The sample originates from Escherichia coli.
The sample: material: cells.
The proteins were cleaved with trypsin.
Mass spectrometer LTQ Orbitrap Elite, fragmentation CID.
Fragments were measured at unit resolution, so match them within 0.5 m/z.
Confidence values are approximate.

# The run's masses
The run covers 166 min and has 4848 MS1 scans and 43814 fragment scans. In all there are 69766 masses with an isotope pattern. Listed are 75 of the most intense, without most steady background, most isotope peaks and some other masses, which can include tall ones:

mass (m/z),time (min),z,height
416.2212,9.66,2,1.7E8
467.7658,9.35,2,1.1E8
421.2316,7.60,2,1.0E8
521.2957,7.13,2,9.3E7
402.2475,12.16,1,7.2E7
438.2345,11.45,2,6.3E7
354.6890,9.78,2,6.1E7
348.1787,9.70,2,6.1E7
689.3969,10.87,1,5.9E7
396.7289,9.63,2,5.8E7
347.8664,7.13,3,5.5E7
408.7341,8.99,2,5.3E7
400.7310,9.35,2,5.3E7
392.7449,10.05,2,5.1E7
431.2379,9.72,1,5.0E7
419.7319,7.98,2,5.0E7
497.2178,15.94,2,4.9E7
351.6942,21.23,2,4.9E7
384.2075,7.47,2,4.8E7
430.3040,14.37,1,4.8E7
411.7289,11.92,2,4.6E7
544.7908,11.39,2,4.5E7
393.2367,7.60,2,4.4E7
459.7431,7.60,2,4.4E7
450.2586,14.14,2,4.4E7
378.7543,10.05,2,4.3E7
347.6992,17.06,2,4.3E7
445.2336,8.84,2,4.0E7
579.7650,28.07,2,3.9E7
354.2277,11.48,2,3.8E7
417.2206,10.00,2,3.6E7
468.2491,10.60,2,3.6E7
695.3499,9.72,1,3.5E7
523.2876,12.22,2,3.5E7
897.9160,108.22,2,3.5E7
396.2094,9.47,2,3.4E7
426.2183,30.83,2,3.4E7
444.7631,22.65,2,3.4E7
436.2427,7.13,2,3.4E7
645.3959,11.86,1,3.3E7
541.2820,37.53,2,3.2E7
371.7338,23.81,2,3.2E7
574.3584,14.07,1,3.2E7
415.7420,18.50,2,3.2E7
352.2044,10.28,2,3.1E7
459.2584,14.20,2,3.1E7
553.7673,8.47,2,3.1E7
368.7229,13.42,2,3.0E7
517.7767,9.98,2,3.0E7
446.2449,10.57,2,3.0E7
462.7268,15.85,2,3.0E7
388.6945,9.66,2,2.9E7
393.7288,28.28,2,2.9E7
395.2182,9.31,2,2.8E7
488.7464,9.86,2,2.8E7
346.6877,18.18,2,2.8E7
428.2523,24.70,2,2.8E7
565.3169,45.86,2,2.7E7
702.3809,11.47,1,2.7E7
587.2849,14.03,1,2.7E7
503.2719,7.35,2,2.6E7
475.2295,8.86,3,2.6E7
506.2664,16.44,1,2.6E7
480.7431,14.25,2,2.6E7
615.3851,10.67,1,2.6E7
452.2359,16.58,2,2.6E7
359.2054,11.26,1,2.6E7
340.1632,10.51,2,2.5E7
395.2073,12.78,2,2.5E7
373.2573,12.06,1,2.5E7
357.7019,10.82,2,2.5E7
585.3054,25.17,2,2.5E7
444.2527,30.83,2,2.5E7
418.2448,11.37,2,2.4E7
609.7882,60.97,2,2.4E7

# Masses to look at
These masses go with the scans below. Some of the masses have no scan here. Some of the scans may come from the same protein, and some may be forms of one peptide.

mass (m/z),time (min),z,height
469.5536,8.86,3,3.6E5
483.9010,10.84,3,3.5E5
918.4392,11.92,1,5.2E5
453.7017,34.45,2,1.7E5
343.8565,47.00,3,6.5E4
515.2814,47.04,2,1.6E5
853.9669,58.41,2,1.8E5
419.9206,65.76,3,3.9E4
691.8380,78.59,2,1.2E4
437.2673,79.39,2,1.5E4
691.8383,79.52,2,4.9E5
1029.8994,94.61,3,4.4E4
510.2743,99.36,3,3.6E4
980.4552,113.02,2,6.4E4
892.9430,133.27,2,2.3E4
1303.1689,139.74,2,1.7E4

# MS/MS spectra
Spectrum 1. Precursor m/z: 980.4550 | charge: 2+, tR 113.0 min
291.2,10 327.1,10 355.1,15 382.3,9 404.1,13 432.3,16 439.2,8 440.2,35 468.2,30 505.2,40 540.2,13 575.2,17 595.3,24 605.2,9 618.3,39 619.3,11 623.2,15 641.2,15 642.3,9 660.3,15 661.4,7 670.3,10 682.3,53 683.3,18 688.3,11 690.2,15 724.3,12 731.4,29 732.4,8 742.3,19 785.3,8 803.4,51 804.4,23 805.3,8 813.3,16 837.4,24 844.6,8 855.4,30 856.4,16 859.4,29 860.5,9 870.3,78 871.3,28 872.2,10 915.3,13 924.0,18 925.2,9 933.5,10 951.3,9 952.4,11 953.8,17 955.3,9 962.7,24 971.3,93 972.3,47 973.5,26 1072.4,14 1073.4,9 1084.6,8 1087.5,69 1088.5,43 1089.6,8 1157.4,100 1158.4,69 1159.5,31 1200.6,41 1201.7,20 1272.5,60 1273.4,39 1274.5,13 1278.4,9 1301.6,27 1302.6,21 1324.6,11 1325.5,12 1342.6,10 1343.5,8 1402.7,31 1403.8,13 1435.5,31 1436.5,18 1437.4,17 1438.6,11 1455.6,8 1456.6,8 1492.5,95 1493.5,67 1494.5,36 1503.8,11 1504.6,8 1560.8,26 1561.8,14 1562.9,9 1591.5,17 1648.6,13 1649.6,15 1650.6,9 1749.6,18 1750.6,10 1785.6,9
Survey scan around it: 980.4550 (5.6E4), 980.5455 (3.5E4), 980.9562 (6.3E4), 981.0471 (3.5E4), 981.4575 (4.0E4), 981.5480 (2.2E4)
Identified fragments: y3 = 432.3, a5 = 440.2, b5 = 468.2, y4 = 595.3, a7 = 660.3, b7-H2O = 670.3, y5 = 682.3, y5 isotope = 683.3, b7 = 688.3, b8-H2O = 785.3, b8 = 803.4, b8 isotope = 804.4, y6 = 813.3, y7 = 870.3, y7 isotope = 871.3, y16 2+ = 924.0, b10-H2O = 1072.4, b10-H2O isotope = 1073.4, y9 = 1157.4, y9 isotope = 1158.4, y10 = 1272.5, y10 isotope = 1273.4, b12 = 1278.4, y11 = 1435.5, y11 isotope = 1436.5, y12 = 1492.5, y12 isotope = 1493.5, y13 = 1591.5, y14 = 1648.6, y14 isotope = 1649.6, y15 = 1749.6, y15 isotope = 1750.6, b16 = 1785.6
Plausible peptides: {"LPTGVGYDWTGMSYQER": "near certain"}
Protein: Multidrug efflux pump subunit AcrB (acrB, P31224)

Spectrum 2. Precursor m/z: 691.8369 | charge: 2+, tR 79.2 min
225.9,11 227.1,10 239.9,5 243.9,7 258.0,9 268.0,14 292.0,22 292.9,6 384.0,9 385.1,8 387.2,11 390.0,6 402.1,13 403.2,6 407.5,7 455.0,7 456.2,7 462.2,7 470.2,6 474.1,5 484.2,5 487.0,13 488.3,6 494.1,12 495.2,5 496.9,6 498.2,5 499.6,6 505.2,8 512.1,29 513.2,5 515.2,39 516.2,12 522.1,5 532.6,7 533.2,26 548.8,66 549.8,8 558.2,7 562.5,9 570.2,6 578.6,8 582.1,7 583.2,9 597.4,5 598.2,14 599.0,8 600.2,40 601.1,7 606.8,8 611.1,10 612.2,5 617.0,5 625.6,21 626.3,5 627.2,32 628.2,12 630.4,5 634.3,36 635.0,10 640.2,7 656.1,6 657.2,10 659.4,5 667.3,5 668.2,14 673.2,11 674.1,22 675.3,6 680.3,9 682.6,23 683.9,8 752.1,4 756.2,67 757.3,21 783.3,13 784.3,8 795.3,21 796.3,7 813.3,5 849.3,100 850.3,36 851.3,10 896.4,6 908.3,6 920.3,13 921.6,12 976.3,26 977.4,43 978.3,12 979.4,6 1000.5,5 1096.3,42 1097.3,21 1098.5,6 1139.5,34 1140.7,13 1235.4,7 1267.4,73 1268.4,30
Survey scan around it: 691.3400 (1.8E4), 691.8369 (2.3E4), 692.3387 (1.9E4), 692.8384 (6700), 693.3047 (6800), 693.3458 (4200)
Identified fragments: y2-H2O = 225.9, y2 = 243.9, b2 = 258.0, y3-NH3 = 390.0, b4-NH3 = 470.2, b4 = 487.0, y4 = 570.2, b5-H2O = 582.1, b5-NH3 = 583.2, b5 = 600.2, b5 isotope = 601.1, y5 = 627.2, y5 isotope = 628.2, b11 2+ = 634.3, b6-NH3 = 640.2, b6 = 657.2, precursor-H2O 2+ = 682.6, b7 = 756.2, b7 isotope = 757.3, y7 = 783.3, y7 isotope = 784.3, b8-H2O = 795.3, b8 = 813.3, y8 = 896.4, b9 = 976.3, b10 = 1139.5, b11 = 1267.4, b11 isotope = 1268.4
Plausible peptides: {"KENDLGVGYYQP": "near certain"}
Protein: tRNA-2-methylthio-N(6)-dimethylallyladenosine synthase (miaB, P0AEI3)

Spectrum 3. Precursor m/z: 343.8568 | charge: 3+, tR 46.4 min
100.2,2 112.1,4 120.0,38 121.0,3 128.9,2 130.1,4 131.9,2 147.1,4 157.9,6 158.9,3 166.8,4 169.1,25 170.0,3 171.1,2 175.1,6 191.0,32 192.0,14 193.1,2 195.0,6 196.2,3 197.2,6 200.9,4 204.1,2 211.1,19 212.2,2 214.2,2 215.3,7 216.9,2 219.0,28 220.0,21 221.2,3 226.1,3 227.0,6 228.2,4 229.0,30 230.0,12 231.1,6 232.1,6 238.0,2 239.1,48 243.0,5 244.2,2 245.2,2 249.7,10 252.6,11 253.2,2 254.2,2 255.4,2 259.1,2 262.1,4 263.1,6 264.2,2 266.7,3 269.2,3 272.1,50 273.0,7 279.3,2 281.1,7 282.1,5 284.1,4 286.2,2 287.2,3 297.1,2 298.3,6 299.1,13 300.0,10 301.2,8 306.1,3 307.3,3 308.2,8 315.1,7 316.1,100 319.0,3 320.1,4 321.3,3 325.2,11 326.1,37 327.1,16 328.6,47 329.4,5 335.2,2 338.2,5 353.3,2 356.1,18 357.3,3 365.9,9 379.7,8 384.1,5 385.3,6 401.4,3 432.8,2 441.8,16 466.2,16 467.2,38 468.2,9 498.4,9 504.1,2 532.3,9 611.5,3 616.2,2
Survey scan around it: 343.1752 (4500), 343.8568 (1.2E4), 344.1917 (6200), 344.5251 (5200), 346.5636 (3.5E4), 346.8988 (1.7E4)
Identified fragments: immonium F = 120.0, y1 = 175.1, y4 2+ = 249.7, b2 = 263.1, y2 = 272.1, y7 2+ = 441.8, y4 = 498.4, b4 = 532.3
Plausible peptides: {"FDRLPEPR": "near certain"}
Protein: tRNA-2-methylthio-N(6)-dimethylallyladenosine synthase (miaB, P0AEI3)

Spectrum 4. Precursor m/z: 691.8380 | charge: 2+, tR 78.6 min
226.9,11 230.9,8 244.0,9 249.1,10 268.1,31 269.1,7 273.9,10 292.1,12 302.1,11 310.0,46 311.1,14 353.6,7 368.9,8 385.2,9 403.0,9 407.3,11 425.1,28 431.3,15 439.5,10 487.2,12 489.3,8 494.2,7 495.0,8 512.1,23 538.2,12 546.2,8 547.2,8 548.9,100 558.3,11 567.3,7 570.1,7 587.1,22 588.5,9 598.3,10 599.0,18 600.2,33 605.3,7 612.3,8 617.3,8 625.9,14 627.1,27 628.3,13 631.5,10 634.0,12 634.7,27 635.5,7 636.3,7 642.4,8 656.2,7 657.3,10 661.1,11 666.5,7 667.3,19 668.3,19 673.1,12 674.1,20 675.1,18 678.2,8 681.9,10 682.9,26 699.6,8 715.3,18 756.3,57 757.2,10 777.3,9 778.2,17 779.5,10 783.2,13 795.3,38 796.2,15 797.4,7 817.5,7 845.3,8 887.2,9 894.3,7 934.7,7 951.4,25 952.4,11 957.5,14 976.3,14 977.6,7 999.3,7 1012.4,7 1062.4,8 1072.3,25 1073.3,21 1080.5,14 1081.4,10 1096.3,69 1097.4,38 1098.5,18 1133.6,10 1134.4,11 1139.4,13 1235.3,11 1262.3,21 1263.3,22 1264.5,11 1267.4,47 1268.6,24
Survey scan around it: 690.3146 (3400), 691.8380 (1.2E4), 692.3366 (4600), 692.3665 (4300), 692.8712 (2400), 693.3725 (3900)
Same precursor as scan 2. The peaks in common include scan 2's b7, b9, b10, b11, y2, y4, y5 and y7.
Identified fragments: y2 = 244.0, y3 or b8 2+ = 407.3, b4 = 487.2, y4 = 570.1, b5 = 600.2, y5 = 627.1, y5 isotope = 628.3, b6 = 657.3, precursor-H2O 2+ = 682.9, b7 = 756.3, b7 isotope = 757.2, y7 = 783.2, b8-H2O = 795.3, b9 = 976.3, b10 = 1139.4, b11 = 1267.4, b11 isotope = 1268.6
Plausible peptides: {"KENDLGVGYYQP": "near certain"}
Protein: tRNA-2-methylthio-N(6)-dimethylallyladenosine synthase (miaB, P0AEI3)

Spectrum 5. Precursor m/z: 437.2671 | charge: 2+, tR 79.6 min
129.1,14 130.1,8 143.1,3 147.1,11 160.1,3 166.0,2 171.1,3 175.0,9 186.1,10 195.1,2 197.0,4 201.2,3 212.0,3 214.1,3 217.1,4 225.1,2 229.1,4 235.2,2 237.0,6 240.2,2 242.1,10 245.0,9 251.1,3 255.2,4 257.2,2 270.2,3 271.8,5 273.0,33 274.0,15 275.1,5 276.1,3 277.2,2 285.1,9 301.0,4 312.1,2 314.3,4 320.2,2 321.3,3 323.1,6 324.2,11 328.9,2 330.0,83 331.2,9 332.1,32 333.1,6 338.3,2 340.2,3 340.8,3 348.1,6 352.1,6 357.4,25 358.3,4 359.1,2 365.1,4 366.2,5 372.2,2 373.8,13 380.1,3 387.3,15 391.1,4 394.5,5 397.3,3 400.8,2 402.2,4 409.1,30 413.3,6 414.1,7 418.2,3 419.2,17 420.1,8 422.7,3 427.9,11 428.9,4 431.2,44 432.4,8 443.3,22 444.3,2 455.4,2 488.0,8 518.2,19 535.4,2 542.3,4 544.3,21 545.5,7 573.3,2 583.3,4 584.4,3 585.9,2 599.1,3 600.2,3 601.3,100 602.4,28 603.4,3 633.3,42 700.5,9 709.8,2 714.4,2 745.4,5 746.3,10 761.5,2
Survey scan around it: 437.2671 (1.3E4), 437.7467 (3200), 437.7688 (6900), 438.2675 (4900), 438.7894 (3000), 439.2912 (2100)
Identified fragments: y1 = 147.1, b1 = 160.1, a2 = 245.0, b2 = 273.0, b3-H2O = 312.1, b3 = 330.0, y3 = 332.1, y4 = 431.2, y4 isotope = 432.4, b4 = 443.3, b4 isotope = 444.3, b5 = 542.3, y5 = 544.3, y6 = 601.3, y6 isotope = 602.4, y7 = 714.4
Plausible peptides: {"[Formyl]-MIGLVGKK": "very likely"}
Protein: Large ribosomal subunit protein uL3 (rplC, P60440)

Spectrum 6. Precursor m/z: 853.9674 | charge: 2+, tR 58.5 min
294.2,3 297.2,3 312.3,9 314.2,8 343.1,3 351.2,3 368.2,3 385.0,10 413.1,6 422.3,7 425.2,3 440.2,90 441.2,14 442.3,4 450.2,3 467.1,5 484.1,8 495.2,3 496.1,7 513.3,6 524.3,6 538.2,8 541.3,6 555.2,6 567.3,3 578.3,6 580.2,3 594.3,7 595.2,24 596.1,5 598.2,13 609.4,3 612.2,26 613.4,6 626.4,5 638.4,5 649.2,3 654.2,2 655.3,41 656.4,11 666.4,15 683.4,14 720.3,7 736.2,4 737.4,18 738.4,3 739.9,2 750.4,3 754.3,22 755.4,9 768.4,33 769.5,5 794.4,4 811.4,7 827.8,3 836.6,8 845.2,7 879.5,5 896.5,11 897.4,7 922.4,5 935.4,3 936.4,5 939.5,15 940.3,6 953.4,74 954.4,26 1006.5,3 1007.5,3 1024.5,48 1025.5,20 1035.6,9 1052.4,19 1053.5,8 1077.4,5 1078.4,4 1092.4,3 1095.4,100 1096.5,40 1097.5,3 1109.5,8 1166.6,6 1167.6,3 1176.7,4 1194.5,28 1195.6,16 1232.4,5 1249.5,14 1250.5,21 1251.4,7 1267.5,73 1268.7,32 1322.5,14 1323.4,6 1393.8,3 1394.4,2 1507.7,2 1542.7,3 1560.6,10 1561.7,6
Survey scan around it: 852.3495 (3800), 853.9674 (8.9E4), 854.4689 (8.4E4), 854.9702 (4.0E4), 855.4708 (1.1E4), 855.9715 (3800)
Identified fragments: b3 = 314.2, y3 = 343.1, b4-NH3 = 368.2, b4 = 385.0, y4 = 440.2, y4 isotope = 441.2, b5-H2O = 495.2, b5-NH3 = 496.1, y5-NH3 = 524.3, y5 = 541.3, y6-H2O = 580.2, b6-H2O = 594.3, b6-NH3 = 595.2, b6-NH3 isotope = 596.1, y6 = 598.2, b6 = 612.2, b6 isotope = 613.4, y7 = 655.3, y7 isotope = 656.4, b7 = 683.4, b8-H2O = 736.2, y8-H2O = 750.4, b8 = 754.3, b8 isotope = 755.4, y8 = 768.4, y8 isotope = 769.5, b9 = 811.4, y9 = 896.5, y9 isotope = 897.4, y10-H2O = 935.4, y10-NH3 = 936.4, b10 = 939.5, b10 isotope = 940.3, y10 = 953.4, y10 isotope = 954.4, y11-H2O = 1006.5, y11-NH3 = 1007.5, y11 = 1024.5, y11 isotope = 1025.5, b11 = 1052.4, b11 isotope = 1053.5, y12-H2O = 1077.4, y12-H2O isotope = 1078.4, b12-NH3 = 1092.4, y12 = 1095.4, y12 isotope = 1096.5, b12 = 1109.5, b13 = 1166.6, b13 isotope = 1167.6, y13 = 1194.5, y13 isotope = 1195.6, b14-H2O = 1249.5, b14-NH3 = 1250.5, b14-NH3 isotope = 1251.4, b14 = 1267.5, b14 isotope = 1268.7, y14 = 1322.5, y14 isotope = 1323.4, y15 = 1393.8, y16 = 1507.7, b17-H2O = 1542.7, b17 = 1560.6, b17 isotope = 1561.7
Plausible peptides: {"AQNAQVAAGQLGGTPPVK": "near certain"}
Protein: Multidrug efflux pump subunit AcrB (acrB, P31224)

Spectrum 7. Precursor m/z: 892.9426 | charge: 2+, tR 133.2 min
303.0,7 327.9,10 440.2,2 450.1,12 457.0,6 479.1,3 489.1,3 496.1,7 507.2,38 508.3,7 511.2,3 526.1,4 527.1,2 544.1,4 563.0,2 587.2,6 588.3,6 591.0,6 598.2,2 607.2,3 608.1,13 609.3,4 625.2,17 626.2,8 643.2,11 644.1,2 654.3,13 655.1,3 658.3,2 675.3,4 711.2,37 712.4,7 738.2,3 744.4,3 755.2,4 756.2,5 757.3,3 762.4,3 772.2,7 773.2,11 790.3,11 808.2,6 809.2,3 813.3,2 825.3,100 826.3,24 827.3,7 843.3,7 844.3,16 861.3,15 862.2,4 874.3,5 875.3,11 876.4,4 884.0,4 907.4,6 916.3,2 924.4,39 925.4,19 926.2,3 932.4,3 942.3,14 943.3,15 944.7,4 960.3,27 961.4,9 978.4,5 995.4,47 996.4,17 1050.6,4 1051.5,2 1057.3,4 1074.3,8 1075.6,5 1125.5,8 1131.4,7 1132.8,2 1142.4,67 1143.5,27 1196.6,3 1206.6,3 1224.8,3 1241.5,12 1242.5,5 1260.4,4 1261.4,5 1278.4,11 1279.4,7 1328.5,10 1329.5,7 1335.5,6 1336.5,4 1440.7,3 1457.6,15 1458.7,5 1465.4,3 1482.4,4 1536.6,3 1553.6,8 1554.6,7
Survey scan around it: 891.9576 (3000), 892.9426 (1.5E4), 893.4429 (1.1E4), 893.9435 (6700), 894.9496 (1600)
Identified fragments: y3 = 303.0, b3 = 327.9, b4-NH3 = 440.2, y4 = 450.1, b4 = 457.0, y5-H2O = 489.1, y5 = 507.2, y5 isotope = 508.3, b5-H2O = 526.1, b5 = 544.1, b6-H2O = 625.2, b6 = 643.2, b6 isotope = 644.1, y6 = 654.3, y6 isotope = 655.1, y7 = 711.2, y7 isotope = 712.4, b7-H2O = 772.2, b7-NH3 = 773.2, b7 = 790.3, y8 = 825.3, y8 isotope = 826.3, b8-H2O = 843.3, b8-NH3 = 844.3, b8 = 861.3, b8 isotope = 862.2, y9-NH3 = 907.4, y9 = 924.4, y9 isotope = 925.4, b9-H2O = 942.3, b9-NH3 = 943.3, b9 = 960.3, b9 isotope = 961.4, y10-NH3 = 978.4, y10 = 995.4, y10 isotope = 996.4, b10-NH3 = 1057.3, b10 = 1074.3, y11-NH3 = 1125.5, b11 = 1131.4, y11 = 1142.4, y11 isotope = 1143.5, y12 = 1241.5, y12 isotope = 1242.5, b12-H2O = 1260.4, b12-NH3 = 1261.4, b12 = 1278.4, b12 isotope = 1279.4, y13 = 1328.5, y13 isotope = 1329.5, b13 = 1335.5, b13 isotope = 1336.5, y14-NH3 = 1440.7, y14 = 1457.6, y14 isotope = 1458.7, b15-NH3 = 1536.6, b15 = 1553.6, b15 isotope = 1554.6
Plausible peptides: {"NNVESVFAVNGFGFAGR": "near certain"}
Protein: Multidrug efflux pump subunit AcrB (acrB, P31224)

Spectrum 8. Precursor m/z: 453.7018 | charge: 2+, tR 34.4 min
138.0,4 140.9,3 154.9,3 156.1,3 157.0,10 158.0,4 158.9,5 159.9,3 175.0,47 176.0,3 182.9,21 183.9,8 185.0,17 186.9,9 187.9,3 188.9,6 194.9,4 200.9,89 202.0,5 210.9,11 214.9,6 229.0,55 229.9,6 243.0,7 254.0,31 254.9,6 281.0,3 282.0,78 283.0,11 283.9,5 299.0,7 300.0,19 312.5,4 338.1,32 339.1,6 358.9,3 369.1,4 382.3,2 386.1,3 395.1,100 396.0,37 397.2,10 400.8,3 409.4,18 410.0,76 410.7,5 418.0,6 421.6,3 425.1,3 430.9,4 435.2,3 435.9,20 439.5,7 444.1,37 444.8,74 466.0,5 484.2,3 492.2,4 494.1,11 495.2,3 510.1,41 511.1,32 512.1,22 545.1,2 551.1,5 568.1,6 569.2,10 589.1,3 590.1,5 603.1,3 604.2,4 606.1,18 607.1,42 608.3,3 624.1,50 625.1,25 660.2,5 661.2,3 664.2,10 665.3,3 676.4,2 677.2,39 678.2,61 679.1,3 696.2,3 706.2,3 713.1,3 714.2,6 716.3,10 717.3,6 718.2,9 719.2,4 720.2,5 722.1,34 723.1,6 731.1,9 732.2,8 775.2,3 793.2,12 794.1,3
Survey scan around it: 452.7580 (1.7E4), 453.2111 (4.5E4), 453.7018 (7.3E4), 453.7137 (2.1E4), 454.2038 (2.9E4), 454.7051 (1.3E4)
Identified fragments: no ion series assigned
Plausible peptides: no confident match

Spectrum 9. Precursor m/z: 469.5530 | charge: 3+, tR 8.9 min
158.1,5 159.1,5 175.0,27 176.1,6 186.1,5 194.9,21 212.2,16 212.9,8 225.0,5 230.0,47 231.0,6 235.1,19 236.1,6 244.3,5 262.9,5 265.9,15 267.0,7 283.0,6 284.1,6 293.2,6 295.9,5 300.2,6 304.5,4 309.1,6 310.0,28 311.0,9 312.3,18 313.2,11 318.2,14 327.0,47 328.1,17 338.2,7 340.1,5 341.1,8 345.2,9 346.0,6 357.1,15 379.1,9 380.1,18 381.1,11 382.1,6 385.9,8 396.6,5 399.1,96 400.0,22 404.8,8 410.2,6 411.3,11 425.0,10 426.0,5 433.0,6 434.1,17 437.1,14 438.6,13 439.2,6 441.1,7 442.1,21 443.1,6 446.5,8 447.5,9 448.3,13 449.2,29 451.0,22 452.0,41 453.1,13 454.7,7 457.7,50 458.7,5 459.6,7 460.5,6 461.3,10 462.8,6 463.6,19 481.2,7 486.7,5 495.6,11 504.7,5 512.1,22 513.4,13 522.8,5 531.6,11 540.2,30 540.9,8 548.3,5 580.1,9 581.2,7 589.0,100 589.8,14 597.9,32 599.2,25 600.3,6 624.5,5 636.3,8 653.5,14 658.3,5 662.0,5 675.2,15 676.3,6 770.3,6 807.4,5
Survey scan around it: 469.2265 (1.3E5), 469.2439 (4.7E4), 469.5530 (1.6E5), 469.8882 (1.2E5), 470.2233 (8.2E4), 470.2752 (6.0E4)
Identified fragments: y1 = 175.0, b2-H2O = 194.9, b2 = 212.9, b3-H2O or b6-H2O 2+ = 310.0, y2 = 312.3, y6 2+ = 357.1, y3 or b4 = 399.1, b8 2+ = 404.8, b9 2+ = 448.3, precursor-H2O 3+ = 463.6, y4 = 512.1, y10 2+ = 540.2, y11 2+ = 597.9, y5 = 599.2, y5 isotope = 600.3, y12 2+ = 653.5, y7 = 770.3
Plausible peptides: {"TQ[Ammonia-loss]DATHGNSLSHR": "toss-up"}
Protein: Large ribosomal subunit protein uL3 (rplC, P60440), if the peptide is right

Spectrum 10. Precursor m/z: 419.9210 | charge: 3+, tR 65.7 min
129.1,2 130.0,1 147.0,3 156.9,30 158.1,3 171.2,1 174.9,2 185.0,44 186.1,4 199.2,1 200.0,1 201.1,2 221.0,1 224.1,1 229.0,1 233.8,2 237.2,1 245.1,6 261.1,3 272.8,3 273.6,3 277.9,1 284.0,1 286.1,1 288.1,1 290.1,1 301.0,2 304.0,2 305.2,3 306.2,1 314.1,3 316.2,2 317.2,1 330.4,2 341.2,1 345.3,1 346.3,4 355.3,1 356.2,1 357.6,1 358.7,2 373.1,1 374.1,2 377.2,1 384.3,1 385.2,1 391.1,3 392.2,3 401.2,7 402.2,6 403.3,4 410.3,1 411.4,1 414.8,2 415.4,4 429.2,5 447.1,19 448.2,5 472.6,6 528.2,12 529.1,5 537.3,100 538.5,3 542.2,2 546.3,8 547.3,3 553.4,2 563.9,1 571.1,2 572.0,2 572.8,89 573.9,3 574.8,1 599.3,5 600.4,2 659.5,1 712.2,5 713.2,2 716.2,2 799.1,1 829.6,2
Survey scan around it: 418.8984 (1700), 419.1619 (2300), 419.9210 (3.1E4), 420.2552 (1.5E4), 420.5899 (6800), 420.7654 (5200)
Identified fragments: y1 = 147.0, a2 = 156.9, b2 = 185.0, b3 = 314.1, y3 = 346.3, y8 2+ = 415.4, y4 = 447.1, y4 isotope = 448.2, y5-H2O or y10-H2O 2+ = 528.2, y10 2+ = 537.3, b5 = 542.2, y5 = 546.3, y5 isotope = 547.3, y11 2+ = 572.8, b6 = 599.3, b6 isotope = 600.4, b7 = 712.2, b7 isotope = 713.2
Plausible peptides: {"IAEDLGLVTAKK": "near certain"}
Protein: tRNA-specific 2-thiouridylase MnmA (mnmA, Q8X735)

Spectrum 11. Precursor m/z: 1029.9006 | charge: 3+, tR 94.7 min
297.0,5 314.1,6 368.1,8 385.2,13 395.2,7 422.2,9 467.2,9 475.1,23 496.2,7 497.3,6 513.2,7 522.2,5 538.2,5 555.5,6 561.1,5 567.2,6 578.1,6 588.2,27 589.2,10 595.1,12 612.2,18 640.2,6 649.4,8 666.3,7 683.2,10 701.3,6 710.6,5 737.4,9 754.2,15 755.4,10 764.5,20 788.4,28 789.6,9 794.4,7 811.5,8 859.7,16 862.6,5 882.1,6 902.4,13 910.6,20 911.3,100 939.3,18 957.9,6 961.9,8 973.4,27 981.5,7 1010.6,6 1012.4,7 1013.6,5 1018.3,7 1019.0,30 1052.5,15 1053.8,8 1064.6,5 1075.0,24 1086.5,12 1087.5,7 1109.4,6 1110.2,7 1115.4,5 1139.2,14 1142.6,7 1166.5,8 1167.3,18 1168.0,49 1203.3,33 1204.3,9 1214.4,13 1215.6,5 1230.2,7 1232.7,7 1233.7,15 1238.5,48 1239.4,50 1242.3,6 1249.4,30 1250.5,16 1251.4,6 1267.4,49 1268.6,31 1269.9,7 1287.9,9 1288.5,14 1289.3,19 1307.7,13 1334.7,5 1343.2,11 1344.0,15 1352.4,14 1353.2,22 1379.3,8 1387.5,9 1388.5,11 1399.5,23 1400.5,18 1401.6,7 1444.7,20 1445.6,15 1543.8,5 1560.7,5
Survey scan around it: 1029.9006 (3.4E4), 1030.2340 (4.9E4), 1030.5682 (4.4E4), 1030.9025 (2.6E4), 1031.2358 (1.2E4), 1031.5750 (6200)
Against scan 6, the neutral mass is about 1380.76 Da heavier. Recurring here: that scan's b7, b8, b10, b11, b12, b13, b14 and b17.
Identified fragments: b3-NH3 = 297.0, b3 = 314.1, b4 = 385.2, y4 = 475.1, b5-NH3 = 496.2, b5 = 513.2, y5 = 588.2, y5 isotope = 589.2, b6-NH3 = 595.1, b6 = 612.2, b7 = 683.2, y6 = 701.3, b8 = 754.2, y14 2+ = 764.5, y7 = 788.4, y7 isotope = 789.6, y17 2+ = 911.3, b10 = 939.3, y9 = 973.4, y20 2+ = 1019.0, b11 = 1052.5, y21 2+ = 1075.0, y10 = 1086.5, y10 isotope = 1087.5, b12 = 1109.4, y22 2+ = 1139.2, b13 = 1166.5, y23 2+ = 1168.0, y24 2+ = 1203.3, y11 = 1214.4, y25 2+ = 1238.5, b14-H2O = 1249.4, b14 = 1267.4, b14 isotope = 1268.6, y26 2+ = 1288.5, y27-H2O 2+ or b28 2+ = 1343.2, y27 2+ = 1352.4, y28 2+ = 1387.5, y13 = 1399.5, y13 isotope = 1400.5, y29 2+ = 1444.7, b17 = 1560.7
Plausible peptides: {"AQNAQVAAGQLGGTPPVKGQQLNASIIAQTR": "near certain"}
Protein: Multidrug efflux pump subunit AcrB (acrB, P31224)

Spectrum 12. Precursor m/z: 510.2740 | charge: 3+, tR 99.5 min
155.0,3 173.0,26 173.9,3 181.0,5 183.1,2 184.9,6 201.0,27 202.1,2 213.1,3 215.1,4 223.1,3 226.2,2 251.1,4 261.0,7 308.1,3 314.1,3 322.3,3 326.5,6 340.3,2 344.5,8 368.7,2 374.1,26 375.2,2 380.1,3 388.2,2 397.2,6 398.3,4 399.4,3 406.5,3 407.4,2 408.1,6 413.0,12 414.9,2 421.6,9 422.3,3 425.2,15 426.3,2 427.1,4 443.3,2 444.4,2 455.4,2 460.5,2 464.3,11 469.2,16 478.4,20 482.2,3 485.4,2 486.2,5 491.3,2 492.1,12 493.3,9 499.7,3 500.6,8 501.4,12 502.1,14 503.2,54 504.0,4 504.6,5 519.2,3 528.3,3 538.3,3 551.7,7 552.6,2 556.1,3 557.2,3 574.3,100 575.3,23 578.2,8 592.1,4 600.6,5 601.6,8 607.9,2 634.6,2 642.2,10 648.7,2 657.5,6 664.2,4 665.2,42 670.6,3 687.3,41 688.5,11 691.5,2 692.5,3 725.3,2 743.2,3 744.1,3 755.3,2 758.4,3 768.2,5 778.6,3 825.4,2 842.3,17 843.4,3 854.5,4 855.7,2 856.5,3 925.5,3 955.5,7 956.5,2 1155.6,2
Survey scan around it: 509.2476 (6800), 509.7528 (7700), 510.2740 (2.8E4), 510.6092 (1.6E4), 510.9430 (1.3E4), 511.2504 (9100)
Identified fragments: a2 = 213.1, b2-H2O = 223.1, y6 2+ or b6-H2O 2+ = 344.5, y3 = 374.1, y3 isotope = 375.2, b3 = 388.2, y7 2+ or b7-H2O 2+ = 413.0, b7 2+ = 421.6, y8-H2O 2+ = 469.2, y8 2+ = 478.4, y4 or b4 = 503.2, b5 = 574.3, b5 isotope = 575.3, b10 2+ = 578.2, y6 = 687.3, y6 isotope = 688.5, b7 = 842.3, b7 isotope = 843.4, y8 = 955.5, y8 isotope = 956.5, b10 = 1155.6
Plausible peptides: {"[Formyl]-VIFDAMHALEAKR": "very likely"}
Protein: PEP-dependent dihydroxyacetone kinase, phosphoryl donor subunit DhaM (dhaM, P37349)

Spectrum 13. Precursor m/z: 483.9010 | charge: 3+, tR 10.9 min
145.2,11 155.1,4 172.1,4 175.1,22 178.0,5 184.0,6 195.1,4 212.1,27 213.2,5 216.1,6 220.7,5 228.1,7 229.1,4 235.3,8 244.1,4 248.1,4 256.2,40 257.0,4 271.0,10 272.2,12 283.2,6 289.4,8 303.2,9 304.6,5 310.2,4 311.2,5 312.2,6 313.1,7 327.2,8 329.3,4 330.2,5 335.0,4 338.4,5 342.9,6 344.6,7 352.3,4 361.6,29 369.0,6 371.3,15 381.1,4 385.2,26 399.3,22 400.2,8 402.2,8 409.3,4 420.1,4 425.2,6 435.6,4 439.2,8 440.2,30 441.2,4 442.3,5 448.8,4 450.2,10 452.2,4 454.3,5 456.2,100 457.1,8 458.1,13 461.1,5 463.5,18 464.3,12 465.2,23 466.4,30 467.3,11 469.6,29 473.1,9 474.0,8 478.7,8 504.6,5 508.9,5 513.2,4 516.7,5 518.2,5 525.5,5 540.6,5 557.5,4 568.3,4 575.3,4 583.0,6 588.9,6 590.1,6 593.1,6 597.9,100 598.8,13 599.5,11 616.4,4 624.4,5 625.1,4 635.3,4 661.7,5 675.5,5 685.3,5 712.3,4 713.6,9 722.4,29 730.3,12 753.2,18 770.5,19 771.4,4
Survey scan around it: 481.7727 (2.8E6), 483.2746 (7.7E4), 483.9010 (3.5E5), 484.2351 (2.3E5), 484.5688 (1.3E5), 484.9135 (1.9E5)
Identified fragments: y1 = 175.1, b2 = 256.2, y2 = 312.2, b3 = 371.3, y3 = 399.3, y3 isotope = 400.2, b4 = 442.3, y11 2+ = 597.9, y5 = 599.5, y6 = 713.6, y7 = 770.5, y7 isotope = 771.4
Plausible peptides: {"[Delta:H(2)C(2)]-TQDATHGNSLSHR": "likely"}
Protein: Large ribosomal subunit protein uL3 (rplC, P60440), if the peptide is right

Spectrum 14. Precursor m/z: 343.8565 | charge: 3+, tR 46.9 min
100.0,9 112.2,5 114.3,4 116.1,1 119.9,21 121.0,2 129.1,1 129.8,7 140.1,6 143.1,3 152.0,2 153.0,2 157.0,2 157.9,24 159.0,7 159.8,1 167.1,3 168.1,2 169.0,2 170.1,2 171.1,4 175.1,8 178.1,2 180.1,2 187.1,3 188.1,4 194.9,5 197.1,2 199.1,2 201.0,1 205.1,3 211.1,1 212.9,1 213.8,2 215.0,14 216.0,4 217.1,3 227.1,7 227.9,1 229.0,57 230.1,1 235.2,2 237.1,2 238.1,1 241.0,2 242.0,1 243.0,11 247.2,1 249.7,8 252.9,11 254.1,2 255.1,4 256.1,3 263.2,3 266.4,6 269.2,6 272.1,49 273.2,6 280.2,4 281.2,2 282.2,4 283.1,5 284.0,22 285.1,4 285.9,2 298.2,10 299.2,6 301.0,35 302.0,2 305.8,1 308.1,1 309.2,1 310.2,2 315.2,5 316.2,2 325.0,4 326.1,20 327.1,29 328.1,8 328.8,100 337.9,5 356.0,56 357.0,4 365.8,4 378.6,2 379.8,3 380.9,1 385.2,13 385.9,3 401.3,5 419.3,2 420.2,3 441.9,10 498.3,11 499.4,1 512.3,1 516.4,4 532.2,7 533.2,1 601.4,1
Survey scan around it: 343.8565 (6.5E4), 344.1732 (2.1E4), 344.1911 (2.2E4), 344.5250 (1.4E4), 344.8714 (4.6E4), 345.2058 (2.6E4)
The same precursor as scan 3. The peaks in common include scan 3's b2, b4, y1, y2, y4, y4 2+ and y7 2+.
Identified fragments: immonium F = 119.9, y1 = 175.1, y4 2+ = 249.7, b2 = 263.2, y2 = 272.1, y7 2+ = 441.9, y4 = 498.3, y4 isotope = 499.4, b4 = 532.2, b4 isotope = 533.2
Plausible peptides: {"FDRLPEPR": "near certain"}
Protein: tRNA-2-methylthio-N(6)-dimethylallyladenosine synthase (miaB, P0AEI3)

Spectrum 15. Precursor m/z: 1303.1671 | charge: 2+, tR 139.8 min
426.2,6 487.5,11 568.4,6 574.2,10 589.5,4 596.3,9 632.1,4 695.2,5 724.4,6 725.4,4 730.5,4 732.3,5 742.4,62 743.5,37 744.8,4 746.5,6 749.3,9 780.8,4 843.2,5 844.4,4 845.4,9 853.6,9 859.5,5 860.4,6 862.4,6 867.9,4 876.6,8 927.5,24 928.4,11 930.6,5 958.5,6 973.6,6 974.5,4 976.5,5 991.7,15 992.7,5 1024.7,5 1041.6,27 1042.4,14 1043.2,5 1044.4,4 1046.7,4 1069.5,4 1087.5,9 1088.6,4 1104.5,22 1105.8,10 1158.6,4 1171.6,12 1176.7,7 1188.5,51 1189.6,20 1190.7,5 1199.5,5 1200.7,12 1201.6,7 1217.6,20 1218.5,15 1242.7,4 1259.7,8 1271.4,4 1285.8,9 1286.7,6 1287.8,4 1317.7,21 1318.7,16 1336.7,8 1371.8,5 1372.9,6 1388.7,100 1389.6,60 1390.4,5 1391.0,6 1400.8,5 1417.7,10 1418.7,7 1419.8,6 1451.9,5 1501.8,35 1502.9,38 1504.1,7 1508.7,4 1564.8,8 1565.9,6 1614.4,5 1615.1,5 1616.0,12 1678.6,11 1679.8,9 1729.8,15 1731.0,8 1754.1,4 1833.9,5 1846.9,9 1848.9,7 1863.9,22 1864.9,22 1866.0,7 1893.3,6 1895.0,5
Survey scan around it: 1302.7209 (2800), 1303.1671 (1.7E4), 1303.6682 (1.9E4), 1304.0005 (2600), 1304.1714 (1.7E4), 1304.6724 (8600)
Identified fragments: y5 = 487.5, y6 = 574.2, b7-H2O = 695.2, y8-H2O = 724.4, y8 = 742.4, y8 isotope = 743.5, b8-NH3 = 859.5, y10 = 927.5, y10 isotope = 928.4, y11 = 1041.6, b10-NH3 = 1087.5, b10-NH3 isotope = 1088.6, b10 = 1104.5, y12-NH3 = 1171.6, y12 = 1188.5, b11-H2O = 1199.5, b11 = 1217.6, b11 isotope = 1218.5, y13 = 1317.7, y13 isotope = 1318.7, y14 = 1388.7, y14 isotope = 1389.6, b13 = 1417.7, b13 isotope = 1418.7, y15 = 1501.8, y15 isotope = 1502.9, b14 = 1564.8, b14 isotope = 1565.9, y17 = 1729.8, b17-NH3 = 1846.9, b17 = 1863.9, b17 isotope = 1864.9
Plausible peptides: {"IELGGENYDIIAEFNGQPASGLGIK": "near certain"}
Protein: Multidrug efflux pump subunit AcrB (acrB, P31224)

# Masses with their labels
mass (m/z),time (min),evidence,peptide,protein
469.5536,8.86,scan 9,TQ[Ammonia-loss]DATHGNSLSHR (only a guess),"rplC, if the peptide is right"
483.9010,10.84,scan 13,[Delta:H(2)C(2)]-TQDATHGNSLSHR (uncertain),"rplC, if the peptide is right"
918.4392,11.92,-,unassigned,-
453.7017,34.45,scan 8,unassigned,-
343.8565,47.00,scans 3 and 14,FDRLPEPR,miaB
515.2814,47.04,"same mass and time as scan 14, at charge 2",FDRLPEPR,miaB
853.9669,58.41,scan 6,AQNAQVAAGQLGGTPPVK,acrB
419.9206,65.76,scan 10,IAEDLGLVTAKK,mnmA
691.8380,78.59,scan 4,KENDLGVGYYQP,miaB
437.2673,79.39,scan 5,[Formyl]-MIGLVGKK,rplC
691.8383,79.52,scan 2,KENDLGVGYYQP,miaB
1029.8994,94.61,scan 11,AQNAQVAAGQLGGTPPVKGQQLNASIIAQTR,acrB
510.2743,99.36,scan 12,[Formyl]-VIFDAMHALEAKR,dhaM
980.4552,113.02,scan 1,LPTGVGYDWTGMSYQER,acrB
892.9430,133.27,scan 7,NNVESVFAVNGFGFAGR,acrB
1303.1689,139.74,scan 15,IELGGENYDIIAEFNGQPASGLGIK,acrB

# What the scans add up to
- Scans 1, 6, 7, 11 and 15: 5 peptides of Multidrug efflux pump subunit AcrB (acrB, P31224). These scans cover residues 209-239, 268-292, 604-620 and 851-867 of its 1049 residues.
- Scans 2, 3, 4 and 14: 2 peptides of tRNA-2-methylthio-N(6)-dimethylallyladenosine synthase (miaB, P0AEI3). These scans cover residues 136-143 and 463-474 of its 474 residues.